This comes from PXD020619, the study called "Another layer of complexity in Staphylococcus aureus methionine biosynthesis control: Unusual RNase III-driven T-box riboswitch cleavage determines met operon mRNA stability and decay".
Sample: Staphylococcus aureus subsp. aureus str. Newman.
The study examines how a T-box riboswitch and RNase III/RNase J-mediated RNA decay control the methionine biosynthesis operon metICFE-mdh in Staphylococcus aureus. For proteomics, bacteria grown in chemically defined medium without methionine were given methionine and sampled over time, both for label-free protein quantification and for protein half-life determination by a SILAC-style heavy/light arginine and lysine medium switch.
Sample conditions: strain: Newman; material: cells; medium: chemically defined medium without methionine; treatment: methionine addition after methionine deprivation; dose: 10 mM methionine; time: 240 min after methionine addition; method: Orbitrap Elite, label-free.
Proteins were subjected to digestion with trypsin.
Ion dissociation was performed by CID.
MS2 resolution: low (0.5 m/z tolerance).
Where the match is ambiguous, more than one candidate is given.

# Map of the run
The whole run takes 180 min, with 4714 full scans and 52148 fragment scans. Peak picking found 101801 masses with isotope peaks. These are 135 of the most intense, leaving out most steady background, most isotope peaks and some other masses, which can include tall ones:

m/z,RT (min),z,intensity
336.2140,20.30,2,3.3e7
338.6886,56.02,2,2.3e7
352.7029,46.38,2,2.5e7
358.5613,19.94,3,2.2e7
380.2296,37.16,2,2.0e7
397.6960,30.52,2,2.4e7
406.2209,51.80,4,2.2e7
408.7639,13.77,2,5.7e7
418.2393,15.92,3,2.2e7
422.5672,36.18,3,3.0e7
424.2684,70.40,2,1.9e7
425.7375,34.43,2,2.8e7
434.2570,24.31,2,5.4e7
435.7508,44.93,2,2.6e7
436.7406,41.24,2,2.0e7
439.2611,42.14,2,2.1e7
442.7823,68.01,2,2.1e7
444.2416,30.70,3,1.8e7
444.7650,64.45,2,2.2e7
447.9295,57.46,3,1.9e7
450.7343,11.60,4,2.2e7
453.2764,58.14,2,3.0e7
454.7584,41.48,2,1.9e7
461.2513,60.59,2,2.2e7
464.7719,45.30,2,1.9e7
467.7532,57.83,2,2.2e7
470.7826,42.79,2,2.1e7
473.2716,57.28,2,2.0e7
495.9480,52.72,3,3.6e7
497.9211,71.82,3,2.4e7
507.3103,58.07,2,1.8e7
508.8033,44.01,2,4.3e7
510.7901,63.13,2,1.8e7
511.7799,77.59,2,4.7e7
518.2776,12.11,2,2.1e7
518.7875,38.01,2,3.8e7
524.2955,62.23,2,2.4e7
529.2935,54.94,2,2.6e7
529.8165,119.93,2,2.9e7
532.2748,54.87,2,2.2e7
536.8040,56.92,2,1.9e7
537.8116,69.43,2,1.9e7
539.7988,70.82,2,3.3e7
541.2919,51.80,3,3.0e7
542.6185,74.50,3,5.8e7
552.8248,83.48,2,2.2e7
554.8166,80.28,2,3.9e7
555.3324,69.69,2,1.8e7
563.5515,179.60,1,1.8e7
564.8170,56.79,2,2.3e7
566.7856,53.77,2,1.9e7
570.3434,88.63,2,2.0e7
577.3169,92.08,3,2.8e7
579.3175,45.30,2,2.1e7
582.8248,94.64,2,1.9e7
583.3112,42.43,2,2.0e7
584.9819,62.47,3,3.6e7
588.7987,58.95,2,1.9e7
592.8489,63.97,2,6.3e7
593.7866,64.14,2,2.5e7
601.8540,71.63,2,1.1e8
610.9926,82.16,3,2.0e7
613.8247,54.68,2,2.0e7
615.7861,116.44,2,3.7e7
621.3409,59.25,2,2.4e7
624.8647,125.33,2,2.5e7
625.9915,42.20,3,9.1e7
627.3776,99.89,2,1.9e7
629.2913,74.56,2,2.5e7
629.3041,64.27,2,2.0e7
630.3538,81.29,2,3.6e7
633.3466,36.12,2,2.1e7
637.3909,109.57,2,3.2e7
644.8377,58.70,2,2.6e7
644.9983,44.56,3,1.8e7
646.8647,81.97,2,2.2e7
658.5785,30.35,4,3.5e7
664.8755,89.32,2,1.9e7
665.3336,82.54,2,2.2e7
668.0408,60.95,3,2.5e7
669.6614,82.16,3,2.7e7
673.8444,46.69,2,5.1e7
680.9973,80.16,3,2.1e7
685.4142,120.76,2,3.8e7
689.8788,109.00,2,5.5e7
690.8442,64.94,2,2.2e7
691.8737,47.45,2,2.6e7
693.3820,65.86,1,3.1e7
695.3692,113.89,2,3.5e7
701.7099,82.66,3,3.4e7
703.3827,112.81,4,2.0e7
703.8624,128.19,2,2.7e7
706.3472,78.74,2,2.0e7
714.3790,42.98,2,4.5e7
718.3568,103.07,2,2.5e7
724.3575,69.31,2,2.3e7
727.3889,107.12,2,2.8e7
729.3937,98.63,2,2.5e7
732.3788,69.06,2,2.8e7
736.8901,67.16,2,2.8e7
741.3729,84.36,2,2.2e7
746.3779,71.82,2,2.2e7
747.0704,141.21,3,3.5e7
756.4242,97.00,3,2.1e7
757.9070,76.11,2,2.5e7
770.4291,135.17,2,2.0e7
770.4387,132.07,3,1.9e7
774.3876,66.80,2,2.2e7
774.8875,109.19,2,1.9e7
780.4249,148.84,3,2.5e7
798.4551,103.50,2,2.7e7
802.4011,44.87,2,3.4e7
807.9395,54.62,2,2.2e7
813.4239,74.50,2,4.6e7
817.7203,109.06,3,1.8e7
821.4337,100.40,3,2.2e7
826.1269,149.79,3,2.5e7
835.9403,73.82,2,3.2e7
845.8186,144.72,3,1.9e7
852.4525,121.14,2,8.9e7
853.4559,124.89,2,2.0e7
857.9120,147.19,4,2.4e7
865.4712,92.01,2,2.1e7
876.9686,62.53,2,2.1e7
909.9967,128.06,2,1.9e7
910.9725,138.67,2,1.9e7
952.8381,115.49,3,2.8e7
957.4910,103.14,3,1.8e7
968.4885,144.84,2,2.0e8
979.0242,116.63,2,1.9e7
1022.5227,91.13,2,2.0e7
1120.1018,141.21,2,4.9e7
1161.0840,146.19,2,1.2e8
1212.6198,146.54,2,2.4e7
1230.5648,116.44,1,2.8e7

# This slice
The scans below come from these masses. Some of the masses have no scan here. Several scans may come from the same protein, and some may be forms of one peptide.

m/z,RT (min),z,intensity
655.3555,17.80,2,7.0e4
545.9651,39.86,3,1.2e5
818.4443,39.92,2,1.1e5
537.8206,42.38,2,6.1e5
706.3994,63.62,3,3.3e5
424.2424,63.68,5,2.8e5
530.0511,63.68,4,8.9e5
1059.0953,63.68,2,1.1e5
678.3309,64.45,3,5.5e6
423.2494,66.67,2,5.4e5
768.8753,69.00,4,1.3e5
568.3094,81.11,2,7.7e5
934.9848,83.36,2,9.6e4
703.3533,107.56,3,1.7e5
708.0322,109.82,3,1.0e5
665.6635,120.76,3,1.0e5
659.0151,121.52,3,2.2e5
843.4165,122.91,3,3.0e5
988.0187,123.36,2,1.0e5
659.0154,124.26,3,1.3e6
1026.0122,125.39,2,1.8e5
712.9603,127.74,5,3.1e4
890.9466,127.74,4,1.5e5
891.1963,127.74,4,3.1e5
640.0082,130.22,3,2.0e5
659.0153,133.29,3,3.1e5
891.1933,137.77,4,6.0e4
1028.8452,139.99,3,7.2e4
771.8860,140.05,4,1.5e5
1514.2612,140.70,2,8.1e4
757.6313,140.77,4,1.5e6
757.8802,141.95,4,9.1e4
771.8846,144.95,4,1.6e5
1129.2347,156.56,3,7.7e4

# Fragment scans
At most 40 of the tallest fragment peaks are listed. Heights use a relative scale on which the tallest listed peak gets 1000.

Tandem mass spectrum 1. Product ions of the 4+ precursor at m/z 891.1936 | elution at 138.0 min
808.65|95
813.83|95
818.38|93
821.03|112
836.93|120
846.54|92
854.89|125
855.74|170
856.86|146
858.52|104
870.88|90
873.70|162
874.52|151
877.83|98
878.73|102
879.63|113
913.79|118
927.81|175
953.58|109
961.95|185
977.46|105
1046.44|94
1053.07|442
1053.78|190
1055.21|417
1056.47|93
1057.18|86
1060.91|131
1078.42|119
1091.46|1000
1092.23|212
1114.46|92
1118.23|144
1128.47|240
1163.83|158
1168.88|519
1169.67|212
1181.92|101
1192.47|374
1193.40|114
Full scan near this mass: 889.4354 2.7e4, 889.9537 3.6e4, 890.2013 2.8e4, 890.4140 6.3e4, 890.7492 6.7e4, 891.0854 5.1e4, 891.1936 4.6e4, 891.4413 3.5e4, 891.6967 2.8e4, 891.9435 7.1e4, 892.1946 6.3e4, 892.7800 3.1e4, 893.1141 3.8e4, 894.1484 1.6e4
Interpreted peaks: y8 953.58, y14^2 854.89, y16^2 +N[+0.9840]V 961.95, y17^2 +W 1055.21, y18^2 +F 1128.47, y20^2 +GA 1192.47, y26^3 1053.07, b14^2 877.83
Leading candidate: YQNKRPDYIGAFWN[+0.9840]VVNWEKVDELYNATK
Estimated confidence: possible

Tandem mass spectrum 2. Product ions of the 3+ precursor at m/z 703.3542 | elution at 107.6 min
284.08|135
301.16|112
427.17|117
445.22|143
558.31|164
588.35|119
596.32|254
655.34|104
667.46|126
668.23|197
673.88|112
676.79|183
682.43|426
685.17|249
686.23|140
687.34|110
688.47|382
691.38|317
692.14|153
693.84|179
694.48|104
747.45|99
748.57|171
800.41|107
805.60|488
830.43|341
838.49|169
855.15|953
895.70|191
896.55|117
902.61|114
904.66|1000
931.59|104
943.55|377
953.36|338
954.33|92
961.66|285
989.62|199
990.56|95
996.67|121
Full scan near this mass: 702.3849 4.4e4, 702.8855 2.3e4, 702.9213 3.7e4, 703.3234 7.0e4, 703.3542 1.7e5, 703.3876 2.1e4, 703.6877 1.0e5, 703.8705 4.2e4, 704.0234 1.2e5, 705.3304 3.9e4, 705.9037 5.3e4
Interpreted peaks: y5 596.32, y8 +DEL 953.36, y11^2 +EKV 655.34, y13^2 +NW 805.60, y14^2 +V 855.15, y15^2 +V 904.66, y16^2 +N 961.66, b2 +WN 301.16, b2-NH3 284.08, b11-H2O^2 or y6-H2O 691.38, y7 or b13^2 838.49, b14^2 or y15-H2O^2 895.70, y8 13C 954.33
Leading candidate: WNVVNWEKVDELYNATK
Estimated confidence: confident

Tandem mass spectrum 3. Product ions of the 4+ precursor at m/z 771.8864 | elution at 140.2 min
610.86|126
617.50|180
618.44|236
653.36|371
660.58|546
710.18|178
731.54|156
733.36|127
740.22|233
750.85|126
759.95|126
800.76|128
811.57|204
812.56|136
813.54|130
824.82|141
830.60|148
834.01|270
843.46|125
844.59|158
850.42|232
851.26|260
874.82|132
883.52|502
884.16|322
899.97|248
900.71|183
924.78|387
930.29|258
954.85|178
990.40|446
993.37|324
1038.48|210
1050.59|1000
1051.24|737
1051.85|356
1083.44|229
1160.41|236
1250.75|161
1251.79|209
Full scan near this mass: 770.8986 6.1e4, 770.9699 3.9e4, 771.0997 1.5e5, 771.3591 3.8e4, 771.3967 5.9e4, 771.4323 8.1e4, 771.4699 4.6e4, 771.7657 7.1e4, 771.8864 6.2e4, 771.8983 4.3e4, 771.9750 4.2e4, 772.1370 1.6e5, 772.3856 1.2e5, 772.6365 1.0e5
Interpreted peaks: -
Leading candidate: no reliable match

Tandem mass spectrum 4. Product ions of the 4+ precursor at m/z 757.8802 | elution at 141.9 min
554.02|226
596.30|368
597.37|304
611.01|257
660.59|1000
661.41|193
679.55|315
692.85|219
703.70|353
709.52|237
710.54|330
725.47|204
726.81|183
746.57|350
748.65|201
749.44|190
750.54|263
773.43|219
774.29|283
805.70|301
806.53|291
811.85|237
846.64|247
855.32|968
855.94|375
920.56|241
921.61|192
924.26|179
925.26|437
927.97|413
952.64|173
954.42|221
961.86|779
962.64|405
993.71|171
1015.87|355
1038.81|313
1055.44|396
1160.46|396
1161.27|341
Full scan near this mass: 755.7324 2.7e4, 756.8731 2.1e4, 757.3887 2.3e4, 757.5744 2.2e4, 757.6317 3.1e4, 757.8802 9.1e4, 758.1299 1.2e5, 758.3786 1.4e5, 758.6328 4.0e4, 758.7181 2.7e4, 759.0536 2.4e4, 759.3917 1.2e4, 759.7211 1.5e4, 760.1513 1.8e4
Interpreted peaks: y6 710.54, y8 +DE 954.42, y14^2 855.32, y17^2 +WNV 1055.44, b7 773.43, b8 +F 920.56, b9^2 +W 554.02, b10^2 +N 611.01, b11^2 +V 660.59, b19^2 1160.46, b20^3 +L 811.85, b23^3 +YN[+0.9840]A 927.97, y14-H2O^2 846.64, y16^2 or b24^3 961.86
Leading candidate: RPDYIGAFWNVVNWEKVDELYN[+0.9840]ATK
Estimated confidence: unlikely
Alternatives: RPDYIGAFWNVVN[+0.9840]WEKVDELYNATK (unlikely); RPDYIGAFWN[+0.9840]VVNWEKVDELYNATK (unlikely); RPDYIGAFWNVVNWEKVDELYNATK via the M+1 peak (unlikely)

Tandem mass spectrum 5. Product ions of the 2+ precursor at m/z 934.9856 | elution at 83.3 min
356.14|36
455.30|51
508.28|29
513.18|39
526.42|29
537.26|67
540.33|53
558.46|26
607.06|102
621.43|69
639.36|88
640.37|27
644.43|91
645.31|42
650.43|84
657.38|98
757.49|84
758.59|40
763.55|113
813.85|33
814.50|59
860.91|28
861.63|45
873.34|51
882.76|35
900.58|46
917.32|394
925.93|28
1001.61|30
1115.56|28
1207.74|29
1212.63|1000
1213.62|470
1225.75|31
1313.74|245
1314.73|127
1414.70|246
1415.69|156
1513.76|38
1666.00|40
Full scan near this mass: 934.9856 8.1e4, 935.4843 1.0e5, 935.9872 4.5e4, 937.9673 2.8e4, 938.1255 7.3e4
Interpreted peaks: y6 644.43, y8 +DN 873.34, y9 +Q 1001.61, y10 +N 1115.56, y10^2 558.46, y11 +P 1212.63, y11^2 607.06, y12 +T 1313.74, y13 +T 1414.70, y14 +V 1513.76, y14^2 757.49, b3 +LEI 356.14, b4 +V 455.30, b6 +TT 657.38, b11 1225.75, b15 1666.00, b6-H2O 639.36, b11-H2O 1207.74, prec-H2O^2 925.93, y6 13C 645.31, y11 13C 1213.62, y12 13C 1314.73, y13 13C 1415.69
Leading candidate: LEIVTTPNQDNPLTEGK
Estimated confidence: likely
Alternatives: LEIVTTPNQDNPITEGK (unlikely)
Mass alone cannot separate the I and L versions.

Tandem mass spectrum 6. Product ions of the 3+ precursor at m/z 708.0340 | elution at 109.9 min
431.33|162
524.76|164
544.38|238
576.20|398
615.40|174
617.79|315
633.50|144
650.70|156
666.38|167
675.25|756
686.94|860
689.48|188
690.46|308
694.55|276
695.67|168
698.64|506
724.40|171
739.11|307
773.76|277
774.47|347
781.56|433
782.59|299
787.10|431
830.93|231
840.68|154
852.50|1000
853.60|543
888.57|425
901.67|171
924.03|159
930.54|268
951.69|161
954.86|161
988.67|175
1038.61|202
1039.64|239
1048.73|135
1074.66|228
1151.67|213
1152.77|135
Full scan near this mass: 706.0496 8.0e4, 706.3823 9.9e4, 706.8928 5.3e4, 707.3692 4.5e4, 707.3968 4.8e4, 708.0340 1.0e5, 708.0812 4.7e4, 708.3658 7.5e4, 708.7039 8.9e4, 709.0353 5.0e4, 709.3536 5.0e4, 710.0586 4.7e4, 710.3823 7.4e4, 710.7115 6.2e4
Interpreted peaks: y4 576.20, y6 +VV 774.47, y7 +N 888.57, y8 +W 1074.66, b8 901.67, b9 +F 1048.73, b9^2 524.76, b10^2 +W 617.79, b12^2 +NV 724.40, b14^2 +VN 830.93, b15^2 +W 924.03, b6 or b13^2 773.76, b16^2 or y16-H2O^2 988.67
Leading candidate: KRPDYIGAFWNVVNWEK
Estimated confidence: confident

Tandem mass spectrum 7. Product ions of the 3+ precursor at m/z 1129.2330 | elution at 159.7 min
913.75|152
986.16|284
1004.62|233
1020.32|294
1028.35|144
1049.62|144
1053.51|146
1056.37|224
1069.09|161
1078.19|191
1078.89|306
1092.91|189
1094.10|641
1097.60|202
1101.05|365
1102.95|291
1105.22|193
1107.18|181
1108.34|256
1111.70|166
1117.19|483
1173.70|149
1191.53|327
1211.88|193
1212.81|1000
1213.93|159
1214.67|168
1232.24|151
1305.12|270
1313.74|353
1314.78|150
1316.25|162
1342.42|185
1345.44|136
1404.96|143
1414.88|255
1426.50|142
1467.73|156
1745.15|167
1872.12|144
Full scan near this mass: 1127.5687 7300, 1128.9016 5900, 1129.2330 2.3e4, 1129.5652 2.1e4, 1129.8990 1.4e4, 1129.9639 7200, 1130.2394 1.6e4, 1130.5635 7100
Interpreted peaks: y11 1212.81, y12 +T 1313.74, y13 +T 1414.88, y22^2 1191.53, y26^2 1426.50, b9 1004.62, y10-H2O 1097.60, y23-H2O^2 1232.24, b20-H2O^2 1078.89, y11 13C 1213.93
Leading candidate: FGSGWAWLVVNN[+0.9840]GQLEIVTTPNQDNPLTEGK
Estimated confidence: unlikely
Alternatives: FGSGWAWLVVNNGQLEIVTTPNQDNPLTEGK via the M+1 peak (unlikely); FGSGWAWLVVN[+0.9840]NGQLEIVTTPNQDNPLTEGK (unlikely)

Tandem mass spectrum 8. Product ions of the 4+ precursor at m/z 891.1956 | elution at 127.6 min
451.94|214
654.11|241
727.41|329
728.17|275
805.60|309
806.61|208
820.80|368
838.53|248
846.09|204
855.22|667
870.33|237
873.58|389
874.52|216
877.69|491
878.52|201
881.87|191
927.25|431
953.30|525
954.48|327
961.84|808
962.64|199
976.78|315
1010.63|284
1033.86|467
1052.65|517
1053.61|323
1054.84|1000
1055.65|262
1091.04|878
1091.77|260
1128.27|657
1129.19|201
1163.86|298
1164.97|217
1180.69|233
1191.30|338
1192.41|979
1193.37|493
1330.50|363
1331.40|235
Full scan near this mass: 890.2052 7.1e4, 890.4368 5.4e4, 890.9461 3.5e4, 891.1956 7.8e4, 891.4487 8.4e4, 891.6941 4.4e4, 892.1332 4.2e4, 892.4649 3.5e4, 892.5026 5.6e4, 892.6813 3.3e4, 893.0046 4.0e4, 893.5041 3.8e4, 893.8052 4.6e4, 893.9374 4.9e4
Interpreted peaks: y7 838.53, y8 +D 953.30, y9 +V 1052.65, y10 +K 1180.69, y13^2 +NWE 805.60, y14^2 +V 855.22, y16^2 +N[+0.9840]V 961.84, y17^2 +W 1054.84, y20^2 +GAF 1192.41, y22^2 +YI 1330.50, y27^3 1091.04, b7^2 451.94, b11^2 654.11, b12^2 +F 727.41, b13^2 +W 820.80, b14^2 +N[+0.9840] 877.69, b15^2 +V 927.25, b16^2 +V 976.78, b17^2 +N 1033.86, y14-H2O^2 846.09, y8 13C 954.48, y9 13C 1053.61
Leading candidate: YQNKRPDYIGAFWN[+0.9840]VVNWEKVDELYNATK
Estimated confidence: unlikely
Alternatives: YQNKRPDYIGAFWNVVNWEKVDELYNATK via the M+1 peak (unlikely); YQNKRPDYIGAFWNVVN[+0.9840]WEKVDELYNATK (unlikely); YQN[+0.9840]KRPDYIGAFWNVVNWEKVDELYNATK (unlikely)

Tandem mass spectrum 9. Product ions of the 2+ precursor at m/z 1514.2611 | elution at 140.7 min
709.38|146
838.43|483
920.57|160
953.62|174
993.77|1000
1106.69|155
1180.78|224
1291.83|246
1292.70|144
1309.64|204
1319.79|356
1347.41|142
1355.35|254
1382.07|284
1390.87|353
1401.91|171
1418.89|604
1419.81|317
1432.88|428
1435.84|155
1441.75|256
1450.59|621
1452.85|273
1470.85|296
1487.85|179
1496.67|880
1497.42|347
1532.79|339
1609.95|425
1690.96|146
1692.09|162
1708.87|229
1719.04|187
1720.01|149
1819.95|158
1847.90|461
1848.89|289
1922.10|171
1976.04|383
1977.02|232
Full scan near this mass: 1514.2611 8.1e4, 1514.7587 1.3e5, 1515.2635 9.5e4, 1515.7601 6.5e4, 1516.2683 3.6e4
Interpreted peaks: y6 709.38, y7 +E 838.43, y8 +D 953.62, y10 +KV 1180.78, y11 +E 1309.64, y13 +NW 1609.95, y14 +V 1708.87, y16 +NV 1922.10, b8 920.57, b9 +W 1106.69, b11 +NV 1319.79, b12 +V 1418.89, b13 +N 1532.79, b15 +WE 1847.90, b16 +K 1976.04, b22^2 1355.35, b23^2 +A 1390.87, a15 1819.95, a11 or y11-H2O 1291.83, y14-H2O or a14 1690.96, b12 13C 1419.81, b15 13C 1848.89, b16 13C 1977.02
Leading candidate: RPDYIGAFWNVVNWEKVDELYNATK
Estimated confidence: confident

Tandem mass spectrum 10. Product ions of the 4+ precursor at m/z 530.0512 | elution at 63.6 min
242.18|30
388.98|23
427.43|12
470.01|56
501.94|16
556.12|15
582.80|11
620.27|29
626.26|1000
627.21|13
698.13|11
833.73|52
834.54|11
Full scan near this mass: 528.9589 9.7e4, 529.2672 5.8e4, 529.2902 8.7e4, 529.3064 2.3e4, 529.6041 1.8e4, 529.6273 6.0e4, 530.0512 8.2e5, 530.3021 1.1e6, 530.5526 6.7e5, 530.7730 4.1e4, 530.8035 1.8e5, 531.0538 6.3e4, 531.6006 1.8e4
Interpreted peaks: y10^3 388.98, y15^2 833.73, y17^3 +PI 626.26, b2 +IK 242.18
Leading candidate: IKPIGTLDDGRLELVHNAR
Estimated confidence: probable

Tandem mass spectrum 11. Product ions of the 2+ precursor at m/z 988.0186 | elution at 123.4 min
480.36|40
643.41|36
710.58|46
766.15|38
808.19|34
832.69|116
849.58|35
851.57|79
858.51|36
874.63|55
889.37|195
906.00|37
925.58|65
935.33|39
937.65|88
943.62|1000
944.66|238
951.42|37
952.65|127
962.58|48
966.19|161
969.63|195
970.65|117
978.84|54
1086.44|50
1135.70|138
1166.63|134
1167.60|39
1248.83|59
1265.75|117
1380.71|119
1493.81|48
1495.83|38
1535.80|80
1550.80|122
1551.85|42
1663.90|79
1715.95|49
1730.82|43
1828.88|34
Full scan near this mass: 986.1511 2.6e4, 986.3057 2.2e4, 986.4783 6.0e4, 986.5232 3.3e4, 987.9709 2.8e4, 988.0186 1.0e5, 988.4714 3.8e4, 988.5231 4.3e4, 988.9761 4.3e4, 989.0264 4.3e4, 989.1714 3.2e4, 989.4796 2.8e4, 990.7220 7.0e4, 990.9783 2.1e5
Interpreted peaks: -
Leading candidate: unassigned

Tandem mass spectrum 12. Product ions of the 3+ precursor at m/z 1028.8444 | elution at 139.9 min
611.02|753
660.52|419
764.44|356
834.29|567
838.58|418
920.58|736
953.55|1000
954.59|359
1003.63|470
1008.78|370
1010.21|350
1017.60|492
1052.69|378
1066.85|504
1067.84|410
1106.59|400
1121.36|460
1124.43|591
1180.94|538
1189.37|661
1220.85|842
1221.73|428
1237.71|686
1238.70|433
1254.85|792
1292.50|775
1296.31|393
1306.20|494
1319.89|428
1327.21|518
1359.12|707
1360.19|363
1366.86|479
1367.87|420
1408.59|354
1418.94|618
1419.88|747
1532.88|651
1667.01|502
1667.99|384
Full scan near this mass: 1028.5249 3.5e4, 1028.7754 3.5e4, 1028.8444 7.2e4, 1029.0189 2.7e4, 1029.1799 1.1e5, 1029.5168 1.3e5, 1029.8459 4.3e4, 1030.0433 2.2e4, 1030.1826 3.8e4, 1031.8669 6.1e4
Interpreted peaks: y7 838.58, y8 +D 953.55, y9 +V 1052.69, y10 +K[+57.0215] 1237.71, y11 +E 1366.86, y13 +NW 1667.01, y13^2 834.29, y22^2 1359.12, b8 920.58, b9 +W 1106.59, b10^2 +N 611.02, b11 +V 1319.89, b12 +V 1418.94, b13 +N 1532.88, b17^2 1066.85, b18^2 +D 1124.43, b11^2 or y16^3 660.52, y20^2 or b10 1220.85, y8 13C 954.59, y10 13C 1238.70, y11 13C 1367.87, y13 13C 1667.99
Leading candidate: RPDYIGAFWNVVNWEK[+57.0215]VDELYNATK
Estimated confidence: possible
Alternatives: RPDYIGAFWNVVNWEKVD[+57.0215]ELYNATK (unlikely); RPDYIGAFWNVVNWE[+57.0215]KVDELYNATK (unlikely)
The site of the modification is ambiguous.

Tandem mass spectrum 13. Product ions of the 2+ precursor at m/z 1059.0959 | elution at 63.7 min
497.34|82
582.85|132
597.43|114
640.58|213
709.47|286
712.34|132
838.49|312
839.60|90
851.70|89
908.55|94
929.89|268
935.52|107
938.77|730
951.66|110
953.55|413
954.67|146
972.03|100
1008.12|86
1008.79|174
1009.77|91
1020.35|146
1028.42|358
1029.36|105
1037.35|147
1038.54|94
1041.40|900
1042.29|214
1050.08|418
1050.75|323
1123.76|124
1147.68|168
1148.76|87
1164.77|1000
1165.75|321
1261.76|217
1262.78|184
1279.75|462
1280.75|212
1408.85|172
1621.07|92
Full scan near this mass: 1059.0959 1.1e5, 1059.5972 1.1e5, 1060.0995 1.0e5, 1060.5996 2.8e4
Interpreted peaks: y4 497.34, y6 +LV 709.47, y7 +E 838.49, y8 +L 951.66, y10 +GR 1164.77, y10^2 582.85, y11 +D 1279.75, y17^2 938.77, b9 953.55, b13 1408.85, b15 +LV 1621.07, b18^2 +HNA 972.03, y10-NH3 1147.68, b9-H2O 935.52, y11^2 or b12^2 640.58, b12-H2O or y11-H2O 1261.76, prec-H2O^2 1050.08, y7 13C 839.60, b9 13C 954.67, y10-NH3 13C 1148.76, y10 13C 1165.75, y11 13C 1280.75
Leading candidate: IKPIGTLDDGRLELVHNAR
Estimated confidence: probable

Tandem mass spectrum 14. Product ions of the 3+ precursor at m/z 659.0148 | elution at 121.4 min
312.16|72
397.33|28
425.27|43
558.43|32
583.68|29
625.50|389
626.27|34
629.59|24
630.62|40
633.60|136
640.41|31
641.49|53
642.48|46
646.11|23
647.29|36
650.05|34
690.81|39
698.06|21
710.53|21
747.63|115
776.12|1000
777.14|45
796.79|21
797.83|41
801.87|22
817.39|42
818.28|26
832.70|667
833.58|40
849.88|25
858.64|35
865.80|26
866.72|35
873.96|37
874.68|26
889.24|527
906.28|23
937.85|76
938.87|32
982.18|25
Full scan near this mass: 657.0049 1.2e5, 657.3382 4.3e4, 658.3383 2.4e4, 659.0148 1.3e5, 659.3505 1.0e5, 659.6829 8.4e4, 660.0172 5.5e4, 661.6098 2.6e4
Interpreted peaks: y9^2 633.60, y10^2 +D 690.81, y11^2 +L 747.63, y12^2 +G 776.12, y13^2 +L 832.70, y14^2 +I 889.24, y15^3 +P 625.50, b3 +TPI 312.16, b4 +L 425.27, b7 +GLD 710.53, b14^2 858.64
Leading candidate: TPILGLDVWEH[+57.0215]AYYLK
Estimated confidence: possible
Alternatives: TPILGLDVWE[+57.0215]HAYYLK (unlikely)
The site of the modification is ambiguous.

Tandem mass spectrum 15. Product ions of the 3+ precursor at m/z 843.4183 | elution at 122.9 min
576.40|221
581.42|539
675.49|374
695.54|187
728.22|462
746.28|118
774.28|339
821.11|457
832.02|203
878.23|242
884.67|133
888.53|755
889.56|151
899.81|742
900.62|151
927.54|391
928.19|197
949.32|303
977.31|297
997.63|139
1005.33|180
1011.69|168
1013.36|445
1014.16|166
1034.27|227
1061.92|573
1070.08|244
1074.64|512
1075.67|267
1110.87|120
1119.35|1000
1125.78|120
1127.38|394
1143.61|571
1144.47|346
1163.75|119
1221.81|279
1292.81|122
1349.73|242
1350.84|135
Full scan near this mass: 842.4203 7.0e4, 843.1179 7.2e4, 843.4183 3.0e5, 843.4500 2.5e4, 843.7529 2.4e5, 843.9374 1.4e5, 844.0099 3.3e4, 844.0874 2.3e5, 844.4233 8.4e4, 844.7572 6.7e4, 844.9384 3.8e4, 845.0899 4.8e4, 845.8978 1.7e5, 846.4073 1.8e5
Against scan 6, the neutral mass is about 406.15 Da heavier. The peaks in common include that scan's y4, y7 and y8. Shifted by that mass, divided by the ion's charge: that scan's b9^2 to 728.22 (b12^2 here), b10^2 to 821.11 (b13^2 here), b12^2 to 927.54 (b15^2 here), b14^2 to 1034.27 (b17^2 here), b15^2 to 1127.38 (b18^2 here).
Interpreted peaks: y4 576.40, y5 +V 675.49, y7 +NV 888.53, y8 +W 1074.64, y9 +F 1221.81, y10 +A 1292.81, y11 +G 1349.73, y16^2 997.63, y17^2 +K 1061.92, y18^2 +N[+0.9840] 1119.35, b12^2 728.22, b13^2 +W 821.11, b14^2 +N 878.23, b15^2 +V 927.54, b16^2 +V 977.31, b17^2 +N 1034.27, b18^2 +W 1127.38, y7 13C 889.56, y8 13C 1075.67, y11 13C 1350.84
Leading candidate: YQN[+0.9840]KRPDYIGAFWNVVNWEK
Estimated confidence: likely
Alternatives: YQ[+0.9840]NKRPDYIGAFWNVVNWEK (unlikely)
The site of the modification is ambiguous.

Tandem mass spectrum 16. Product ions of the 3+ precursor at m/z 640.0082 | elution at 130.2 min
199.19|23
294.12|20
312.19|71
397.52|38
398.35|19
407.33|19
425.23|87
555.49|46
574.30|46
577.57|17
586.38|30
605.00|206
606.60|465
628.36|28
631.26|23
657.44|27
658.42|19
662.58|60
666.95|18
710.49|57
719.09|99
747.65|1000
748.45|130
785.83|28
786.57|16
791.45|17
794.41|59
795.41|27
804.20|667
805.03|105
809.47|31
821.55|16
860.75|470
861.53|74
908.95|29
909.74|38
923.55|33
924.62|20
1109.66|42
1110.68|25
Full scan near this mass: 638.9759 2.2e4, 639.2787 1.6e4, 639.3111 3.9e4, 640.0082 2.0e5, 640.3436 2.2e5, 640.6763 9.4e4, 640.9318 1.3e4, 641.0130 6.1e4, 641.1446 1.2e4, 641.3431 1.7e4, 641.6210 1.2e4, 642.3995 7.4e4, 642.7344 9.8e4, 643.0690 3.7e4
Interpreted peaks: y4 586.38, y5 +A 657.44, y6 +H 794.41, y7 +E 923.55, y8 +W 1109.66, y8^2 555.49, y9^2 +V 605.00, y10^2 +D 662.58, y11^2 +L 719.09, y12^2 +G 747.65, y13^2 +L 804.20, y14^2 +I 860.75, y15^2 +P 908.95, y15^3 606.60, b2 +TP 199.19, b3 +I 312.19, b4 +L 425.23, b7 +GLD 710.49, b8 +V 809.47, b11^2 +WEH 631.26, y6 13C 795.41, y7 13C 924.62, y8 13C 1110.68
Leading candidate: TPILGLDVWEHAYYLK
Estimated confidence: confident

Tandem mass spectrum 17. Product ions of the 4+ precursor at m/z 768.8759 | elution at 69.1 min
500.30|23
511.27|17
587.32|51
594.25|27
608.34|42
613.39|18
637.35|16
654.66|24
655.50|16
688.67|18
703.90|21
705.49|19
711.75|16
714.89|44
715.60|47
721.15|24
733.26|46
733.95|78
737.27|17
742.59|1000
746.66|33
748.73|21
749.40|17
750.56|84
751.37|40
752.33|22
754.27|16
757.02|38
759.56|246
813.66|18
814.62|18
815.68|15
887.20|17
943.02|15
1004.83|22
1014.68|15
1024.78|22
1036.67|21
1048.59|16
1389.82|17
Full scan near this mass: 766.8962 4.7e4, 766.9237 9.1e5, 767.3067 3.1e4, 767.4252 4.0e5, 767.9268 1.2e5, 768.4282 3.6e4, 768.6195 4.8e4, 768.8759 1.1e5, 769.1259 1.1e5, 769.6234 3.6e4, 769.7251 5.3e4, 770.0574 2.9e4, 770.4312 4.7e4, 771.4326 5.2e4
Interpreted peaks: -
Leading candidate: unassigned

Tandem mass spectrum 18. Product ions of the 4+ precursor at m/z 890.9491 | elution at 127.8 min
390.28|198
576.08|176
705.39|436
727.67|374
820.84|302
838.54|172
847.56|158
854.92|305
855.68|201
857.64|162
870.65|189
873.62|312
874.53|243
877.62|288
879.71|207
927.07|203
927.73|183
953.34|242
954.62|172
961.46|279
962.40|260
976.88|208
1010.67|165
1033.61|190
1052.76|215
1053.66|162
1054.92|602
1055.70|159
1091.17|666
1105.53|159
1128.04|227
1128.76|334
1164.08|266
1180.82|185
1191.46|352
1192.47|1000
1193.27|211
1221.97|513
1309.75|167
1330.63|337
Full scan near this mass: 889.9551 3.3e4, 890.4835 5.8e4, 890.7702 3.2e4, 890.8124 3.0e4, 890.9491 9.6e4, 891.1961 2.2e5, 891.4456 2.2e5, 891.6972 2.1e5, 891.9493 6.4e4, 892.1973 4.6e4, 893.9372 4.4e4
Compared with scan 9, the neutral mass is about 533.26 Da heavier. The peaks in common include that scan's y7, y8, y10 and y11.
Interpreted peaks: y7 838.54, y8 +D 953.34, y10 +KV 1180.82, y11 +E 1309.75, y14^2 +VNW 854.92, y16^2 +NV 961.46, y17^2 +W 1054.92, y18^2 +F 1128.04, y20^2 +GA 1192.47, y22^2 +YI 1330.63, b12^2 727.67, b13^2 +W 820.84, b14^2 +N 877.62, b15^2 +V 927.07, b16^2 +V 976.88, b17^2 +N 1033.61, b19^2 +WE 1191.46, b27^3 1105.53, y26^3 or y9 1052.76
Leading candidate: YQNKRPDYIGAFWNVVNWEKVDELYNATK
Estimated confidence: confident

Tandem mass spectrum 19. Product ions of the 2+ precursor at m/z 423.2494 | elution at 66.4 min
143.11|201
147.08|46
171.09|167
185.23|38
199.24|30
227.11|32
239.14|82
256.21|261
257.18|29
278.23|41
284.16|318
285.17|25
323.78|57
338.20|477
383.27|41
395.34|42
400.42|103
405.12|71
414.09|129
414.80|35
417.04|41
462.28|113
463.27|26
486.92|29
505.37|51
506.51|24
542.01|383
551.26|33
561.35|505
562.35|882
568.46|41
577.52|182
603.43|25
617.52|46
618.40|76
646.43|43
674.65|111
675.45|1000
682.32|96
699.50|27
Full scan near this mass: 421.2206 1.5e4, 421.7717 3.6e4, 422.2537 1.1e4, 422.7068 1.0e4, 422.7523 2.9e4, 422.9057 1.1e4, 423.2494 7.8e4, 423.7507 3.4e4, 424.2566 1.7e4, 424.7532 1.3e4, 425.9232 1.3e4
Interpreted peaks: y1 +K 147.08, y2 +M 278.23, y4 +NL 505.37, y5 +G 562.35, y6 +I 675.45, y6^2 338.20, b2 +GL 171.09, b3 +I 284.16, b6 +GNL 568.46, b7 +M 699.50, b6-NH3 551.26, b7-NH3 682.32, a2 143.11, a3 256.21, prec-H2O^2 414.09
Leading candidate: GLIGNLMK
Estimated confidence: confident

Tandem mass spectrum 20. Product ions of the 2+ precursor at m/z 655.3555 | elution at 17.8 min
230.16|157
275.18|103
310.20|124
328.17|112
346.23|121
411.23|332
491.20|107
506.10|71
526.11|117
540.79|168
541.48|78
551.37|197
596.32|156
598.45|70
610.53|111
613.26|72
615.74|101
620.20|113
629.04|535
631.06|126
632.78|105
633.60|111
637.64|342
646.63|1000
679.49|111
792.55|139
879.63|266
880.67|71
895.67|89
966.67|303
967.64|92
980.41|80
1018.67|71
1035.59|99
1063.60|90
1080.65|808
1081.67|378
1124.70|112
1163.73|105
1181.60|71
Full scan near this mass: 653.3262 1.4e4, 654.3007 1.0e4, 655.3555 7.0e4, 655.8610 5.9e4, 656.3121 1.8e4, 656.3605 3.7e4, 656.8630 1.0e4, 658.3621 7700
Interpreted peaks: y2 +KK 275.18, y4 +YL 551.37, y5 +Q 679.49, y6 +I 792.55, y7 +S 879.63, y8 +S 966.67, y9 +N 1080.65, y9^2 540.79, b2 +TQ 230.16, b9 1035.59, b10 +K 1163.73, y9-NH3 1063.60, b6-H2O 613.26, b9-NH3 1018.67, prec-H2O^2 646.63, y7 13C 880.67, y8 13C 967.64, y9 13C 1081.67
Leading candidate: TQNSSIQYLKK
Estimated confidence: probable

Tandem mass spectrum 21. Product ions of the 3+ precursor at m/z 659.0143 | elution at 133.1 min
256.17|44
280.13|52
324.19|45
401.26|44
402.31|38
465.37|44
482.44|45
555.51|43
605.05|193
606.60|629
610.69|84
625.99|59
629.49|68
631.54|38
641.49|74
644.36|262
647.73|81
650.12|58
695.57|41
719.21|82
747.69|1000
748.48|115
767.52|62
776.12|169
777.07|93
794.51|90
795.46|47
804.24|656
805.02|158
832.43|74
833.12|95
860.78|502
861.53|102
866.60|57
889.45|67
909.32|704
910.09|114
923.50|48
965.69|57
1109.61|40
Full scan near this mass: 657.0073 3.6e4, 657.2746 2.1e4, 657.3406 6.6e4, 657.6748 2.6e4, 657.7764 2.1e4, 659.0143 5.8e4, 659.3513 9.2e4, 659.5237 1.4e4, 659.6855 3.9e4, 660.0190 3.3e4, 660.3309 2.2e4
Compared with scan 16, this peptide measures about 57.02 Da heavier. Recurring here: that scan's y8^2, y9^2, y11^2, y12^2, y13^2, y14^2, y15^2 and y15^3. Moved by the same mass: scan 16's b2 to 256.17, b4 to 482.44, b7 to 767.52, b8 to 866.60.
Interpreted peaks: y6 794.51, y7 +E 923.50, y8 +W 1109.61, y8^2 555.51, y9^2 +V 605.05, y11^2 +LD 719.21, y12^2 +G 747.69, y13^2 +L 804.24, y14^2 +I 860.78, y15^2 +P 909.32, y15^3 606.60, b2 +[+57.0215]-TP 256.17, b4 +IL 482.44, b7 +GLD 767.52, b8 +V 866.60, b12^2 695.57, y6 13C 795.46
Leading candidate: [+57.0215]-TPILGLDVWEHAYYLK
Estimated confidence: likely

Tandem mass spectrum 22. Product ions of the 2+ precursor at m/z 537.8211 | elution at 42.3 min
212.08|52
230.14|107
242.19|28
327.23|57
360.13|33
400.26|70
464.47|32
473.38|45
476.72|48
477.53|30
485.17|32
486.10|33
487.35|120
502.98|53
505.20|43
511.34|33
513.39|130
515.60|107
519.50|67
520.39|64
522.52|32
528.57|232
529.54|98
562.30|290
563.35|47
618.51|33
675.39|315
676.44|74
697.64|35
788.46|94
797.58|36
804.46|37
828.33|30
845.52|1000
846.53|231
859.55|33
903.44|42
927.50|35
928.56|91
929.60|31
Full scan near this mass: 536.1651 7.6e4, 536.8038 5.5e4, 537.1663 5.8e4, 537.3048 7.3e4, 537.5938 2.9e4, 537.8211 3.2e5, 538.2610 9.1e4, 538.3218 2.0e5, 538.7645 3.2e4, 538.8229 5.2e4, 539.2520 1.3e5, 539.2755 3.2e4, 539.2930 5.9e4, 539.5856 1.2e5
Against scan 19, this peptide measures about 229.14 Da heavier. Shared peaks include scan 19's y4, y5 and y6. Moved by the same mass: that scan's b2 to 400.26 (b4 here), b3 to 513.39 (b5 here), b6 to 797.58 (b8 here), b7 to 928.56 (b9 here).
Interpreted peaks: y4 505.20, y5 +G 562.30, y6 +I 675.39, y7 +L 788.46, y8 +G 845.52, b2 +TK 230.14, b4 +GL 400.26, b5 +I 513.39, b8 +GNL 797.58, b9 +M 928.56, b2-H2O 212.08, y9^2 or y4-H2O 487.35, y5 13C 563.35, y6 13C 676.44, y8 13C 846.53, b9 13C 929.60
Leading candidate: TKGLIGNLMK
Estimated confidence: confident

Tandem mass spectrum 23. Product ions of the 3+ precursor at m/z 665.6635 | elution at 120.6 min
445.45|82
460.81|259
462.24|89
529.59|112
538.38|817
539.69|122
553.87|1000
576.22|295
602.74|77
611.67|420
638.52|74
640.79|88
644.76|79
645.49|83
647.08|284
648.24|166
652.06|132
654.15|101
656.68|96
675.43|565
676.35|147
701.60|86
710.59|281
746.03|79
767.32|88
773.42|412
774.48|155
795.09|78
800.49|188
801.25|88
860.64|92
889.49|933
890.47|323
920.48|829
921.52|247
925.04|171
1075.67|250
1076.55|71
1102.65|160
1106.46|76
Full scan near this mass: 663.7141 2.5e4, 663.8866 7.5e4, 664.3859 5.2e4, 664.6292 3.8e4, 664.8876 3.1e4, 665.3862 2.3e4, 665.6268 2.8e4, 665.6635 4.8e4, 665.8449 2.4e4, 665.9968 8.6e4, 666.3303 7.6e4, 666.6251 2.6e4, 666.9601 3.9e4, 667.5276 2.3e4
Relative to scan 6, the neutral mass is about 127.11 Da lighter. Recurring here: scan 6's y4 and y6. Moved by the same mass, divided by the ion's charge: that scan's b9^2 to 460.81 (b8^2 here), b10^2 to 553.87 (b9^2 here), b14^2 to 767.32 (b13^2 here), b15^2 to 860.64 (b14^2 here).
Interpreted peaks: y3 +WEK 462.24, y4 +N 576.22, y5 +V 675.43, y6 +V 774.48, y7 +N[+0.9840] 889.49, y7^2 445.45, y8 +W 1075.67, y8^2 538.38, b5 645.49, b7 +GA 773.42, b8^2 +F 460.81, b9 +W 1106.46, b9^2 553.87, b12^2 +N[+0.9840]VV 710.59, b13^2 +N 767.32, b14^2 +W 860.64, b15^2 +E 925.04, y10-H2O^2 638.52, b11-H2O^2 652.06, b12-H2O^2 701.60, b10^2 or y9^2 611.67, y5 13C 676.35, y7 13C 890.47, y8 13C 1076.55
Leading candidate: RPDYIGAFWN[+0.9840]VVNWEK
Estimated confidence: confident

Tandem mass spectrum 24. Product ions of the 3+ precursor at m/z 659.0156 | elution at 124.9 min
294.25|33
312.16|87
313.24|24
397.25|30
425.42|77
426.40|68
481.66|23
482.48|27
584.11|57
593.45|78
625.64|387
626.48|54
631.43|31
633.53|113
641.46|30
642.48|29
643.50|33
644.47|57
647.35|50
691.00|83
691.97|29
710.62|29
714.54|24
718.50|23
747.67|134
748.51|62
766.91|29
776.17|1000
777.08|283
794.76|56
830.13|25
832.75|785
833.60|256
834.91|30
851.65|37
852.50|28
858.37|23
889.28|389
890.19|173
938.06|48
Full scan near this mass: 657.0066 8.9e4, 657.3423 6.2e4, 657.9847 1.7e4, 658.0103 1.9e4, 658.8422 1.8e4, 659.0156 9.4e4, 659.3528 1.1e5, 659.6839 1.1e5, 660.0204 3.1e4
Interpreted peaks: -
Leading candidate: no reliable match

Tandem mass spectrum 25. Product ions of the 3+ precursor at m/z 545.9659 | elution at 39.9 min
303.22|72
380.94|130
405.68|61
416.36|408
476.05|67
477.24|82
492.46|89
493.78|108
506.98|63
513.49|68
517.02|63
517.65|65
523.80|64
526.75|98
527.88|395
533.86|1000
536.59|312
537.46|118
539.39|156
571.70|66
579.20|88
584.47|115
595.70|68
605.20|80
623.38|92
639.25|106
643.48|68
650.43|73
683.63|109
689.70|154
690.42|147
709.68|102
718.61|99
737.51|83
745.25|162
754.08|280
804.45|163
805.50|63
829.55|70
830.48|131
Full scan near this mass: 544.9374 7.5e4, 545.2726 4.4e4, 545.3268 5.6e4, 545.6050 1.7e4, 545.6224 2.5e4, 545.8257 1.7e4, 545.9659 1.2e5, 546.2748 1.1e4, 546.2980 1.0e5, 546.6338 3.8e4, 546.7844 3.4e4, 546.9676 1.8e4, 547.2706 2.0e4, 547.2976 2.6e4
Interpreted peaks: y6 650.43, y7 +S 737.51, y9^2 +TD 477.24, y10^2 +V 526.75, b5 584.47, b6 +V 683.63, b9^2 +TDS 493.78
Leading candidate: TKQIIVTDSTSDLSK
Estimated confidence: probable

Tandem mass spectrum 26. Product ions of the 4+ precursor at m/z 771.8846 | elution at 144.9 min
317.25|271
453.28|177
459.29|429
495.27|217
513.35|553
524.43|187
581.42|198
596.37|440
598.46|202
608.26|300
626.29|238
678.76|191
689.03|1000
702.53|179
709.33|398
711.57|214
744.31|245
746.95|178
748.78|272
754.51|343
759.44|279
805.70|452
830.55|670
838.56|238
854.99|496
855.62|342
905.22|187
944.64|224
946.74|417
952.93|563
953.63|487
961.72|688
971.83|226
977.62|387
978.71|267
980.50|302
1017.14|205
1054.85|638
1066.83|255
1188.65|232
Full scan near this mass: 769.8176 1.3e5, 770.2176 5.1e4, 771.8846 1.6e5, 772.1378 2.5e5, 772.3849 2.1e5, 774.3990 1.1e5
Compared with scan 9, this peptide measures about 57.00 Da heavier. Shared peaks include that scan's y6, y7 and y8. Shifted by that mass: that scan's b8 to 977.62.
Interpreted peaks: y5 596.37, y6 +L 709.33, y7 +E 838.56, y8 +D 953.63, y12^2 748.78, y13^2 +N 805.70, y14^2 +V 854.99, y16^2 +NV 961.72, y17^2 +W 1054.85, b5 702.53, b6 +G 759.44, b7 +A 830.55, b8 +F 977.62, b11^2 +WNV 689.03, b15^2 952.93, b16^2 +K 1017.14, b16^3 678.76, b17^2 +V 1066.83, b17^3 711.57, b19^2 +DE 1188.65, b23^3 946.74, b24^3 +T 980.50, b8 13C 978.71
Leading candidate: [+57.0215]-RPDYIGAFWNVVNWEKVDELYNATK
Estimated confidence: possible
Alternatives: RPD[+57.0215]YIGAFWNVVNWEKVDELYNATK (unlikely)
The site of the modification is ambiguous.

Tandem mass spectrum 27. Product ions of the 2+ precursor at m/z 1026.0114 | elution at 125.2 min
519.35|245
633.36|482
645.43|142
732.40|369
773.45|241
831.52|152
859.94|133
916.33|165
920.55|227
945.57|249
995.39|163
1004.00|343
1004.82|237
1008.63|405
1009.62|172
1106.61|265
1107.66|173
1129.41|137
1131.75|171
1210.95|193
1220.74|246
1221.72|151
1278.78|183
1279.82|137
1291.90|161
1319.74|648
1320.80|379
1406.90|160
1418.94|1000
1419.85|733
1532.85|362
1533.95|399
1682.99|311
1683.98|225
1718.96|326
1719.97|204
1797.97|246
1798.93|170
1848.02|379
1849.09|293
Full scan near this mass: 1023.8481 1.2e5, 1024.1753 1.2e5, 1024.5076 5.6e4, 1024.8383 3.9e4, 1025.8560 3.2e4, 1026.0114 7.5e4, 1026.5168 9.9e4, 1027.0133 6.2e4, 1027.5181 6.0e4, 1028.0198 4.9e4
Against scan 23, the neutral mass is about 56.04 Da heavier. Shared peaks include that scan's b5, b7 and b9. Shifted by that mass: that scan's y7 to 945.57, y8 to 1131.75.
Interpreted peaks: y3 +WEK[+57.0215] 519.35, y4 +N 633.36, y5 +V 732.40, y6 +V 831.52, y7 +N 945.57, y8 +W 1131.75, y9 +F 1278.78, y11 +GA 1406.90, y13 +YI 1682.99, y14 +D 1797.97, b5 645.43, b7 +GA 773.45, b8 +F 920.55, b9 +W 1106.61, b10 +N 1220.74, b11 +V 1319.74, b12 +V 1418.94, b13 +N 1532.85, b14 +W 1718.96, b14^2 859.94, b15 +E 1848.02, b9 13C 1107.66, b10 13C 1221.72, y9 13C 1279.82, b11 13C 1320.80, b12 13C 1419.85, b13 13C 1533.95, y13 13C 1683.98, b14 13C 1719.97, y14 13C 1798.93, b15 13C 1849.09
Leading candidate: RPDYIGAFWNVVNWEK[+57.0215]
Estimated confidence: possible
Alternatives: RPDYIGAFWNVVNWE[+57.0215]K (unlikely)
The site of the modification is ambiguous.

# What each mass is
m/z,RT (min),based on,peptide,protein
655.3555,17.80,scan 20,TQNSSIQYLKK,SAV1425
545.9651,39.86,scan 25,TKQIIVTDSTSDLSK,SAV1425
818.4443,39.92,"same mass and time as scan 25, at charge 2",TKQIIVTDSTSDLSK,SAV1425
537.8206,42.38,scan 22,TKGLIGNLMK,SAV1425
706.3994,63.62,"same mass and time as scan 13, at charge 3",IKPIGTLDDGRLELVHNAR,SAV1425
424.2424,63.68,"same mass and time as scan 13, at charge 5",IKPIGTLDDGRLELVHNAR,SAV1425
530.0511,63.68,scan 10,IKPIGTLDDGRLELVHNAR,SAV1425
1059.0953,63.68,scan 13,IKPIGTLDDGRLELVHNAR,SAV1425
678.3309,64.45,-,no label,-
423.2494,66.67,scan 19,GLIGNLMK,SAV1425
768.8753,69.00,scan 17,no label,-
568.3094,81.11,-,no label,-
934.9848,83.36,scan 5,LEIVTTPNQDNPLTEGK (I or L uncertain),sodA (or a close relative)
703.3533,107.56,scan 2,WNVVNWEKVDELYNATK,sodA
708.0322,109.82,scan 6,KRPDYIGAFWNVVNWEK,sodA
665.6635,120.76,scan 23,RPDYIGAFWN[+0.9840]VVNWEK,sodA
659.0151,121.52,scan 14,TPILGLDVWEH[+57.0215]AYYLK (uncertain),"sodA, if the peptide is right"
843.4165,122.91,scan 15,YQN[+0.9840]KRPDYIGAFWNVVNWEK (site uncertain),sodA
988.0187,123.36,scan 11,no label,-
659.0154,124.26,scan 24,no label,-
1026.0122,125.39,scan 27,RPDYIGAFWNVVNWEK[+57.0215] (uncertain),"sodA, if the peptide is right"
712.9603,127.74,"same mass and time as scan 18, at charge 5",YQNKRPDYIGAFWNVVNWEKVDELYNATK,sodA
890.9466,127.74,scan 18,YQNKRPDYIGAFWNVVNWEKVDELYNATK,sodA
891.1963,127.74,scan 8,YQNKRPDYIGAFWN[+0.9840]VVNWEKVDELYNATK (modification uncertain),sodA
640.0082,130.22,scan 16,TPILGLDVWEHAYYLK,sodA
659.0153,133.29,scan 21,[+57.0215]-TPILGLDVWEHAYYLK (uncertain),"sodA, if the peptide is right"
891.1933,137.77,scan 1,YQNKRPDYIGAFWN[+0.9840]VVNWEKVDELYNATK (only a guess),"sodA, if the peptide is right"
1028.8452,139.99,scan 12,RPDYIGAFWNVVNWEK[+57.0215]VDELYNATK (only a guess),"sodA, if the peptide is right"
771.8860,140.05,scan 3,no label,-
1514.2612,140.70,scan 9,RPDYIGAFWNVVNWEKVDELYNATK,sodA
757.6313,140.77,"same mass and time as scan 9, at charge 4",RPDYIGAFWNVVNWEKVDELYNATK,sodA
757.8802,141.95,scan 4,RPDYIGAFWNVVNWEKVDELYN[+0.9840]ATK (modification uncertain),sodA
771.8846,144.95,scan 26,[+57.0215]-RPDYIGAFWNVVNWEKVDELYNATK (uncertain),"sodA, if the peptide is right"
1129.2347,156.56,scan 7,FGSGWAWLVVNN[+0.9840]GQLEIVTTPNQDNPLTEGK (only a guess),"sodA, if the peptide is right"

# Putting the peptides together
- Scans 2, 4, 5, 6, 8, 9, 15, 16, 18 and 23: 8 peptides of Superoxide dismutase [Mn/Fe] 1 (sodA, P0A0J1). These scans cover residues 138-199 of its 199 residues. 1 of the peptides could also come from a close relative. Scans 1, 7, 12, 14, 21, 26 and 27 may belong here too.
- Scans 10, 13, 19, 20, 22 and 25: 5 peptides of DegV domain-containing protein SAV1425 (SAV1425, P67370). These scans cover residues 2-16 and 174-213 of its 279 residues.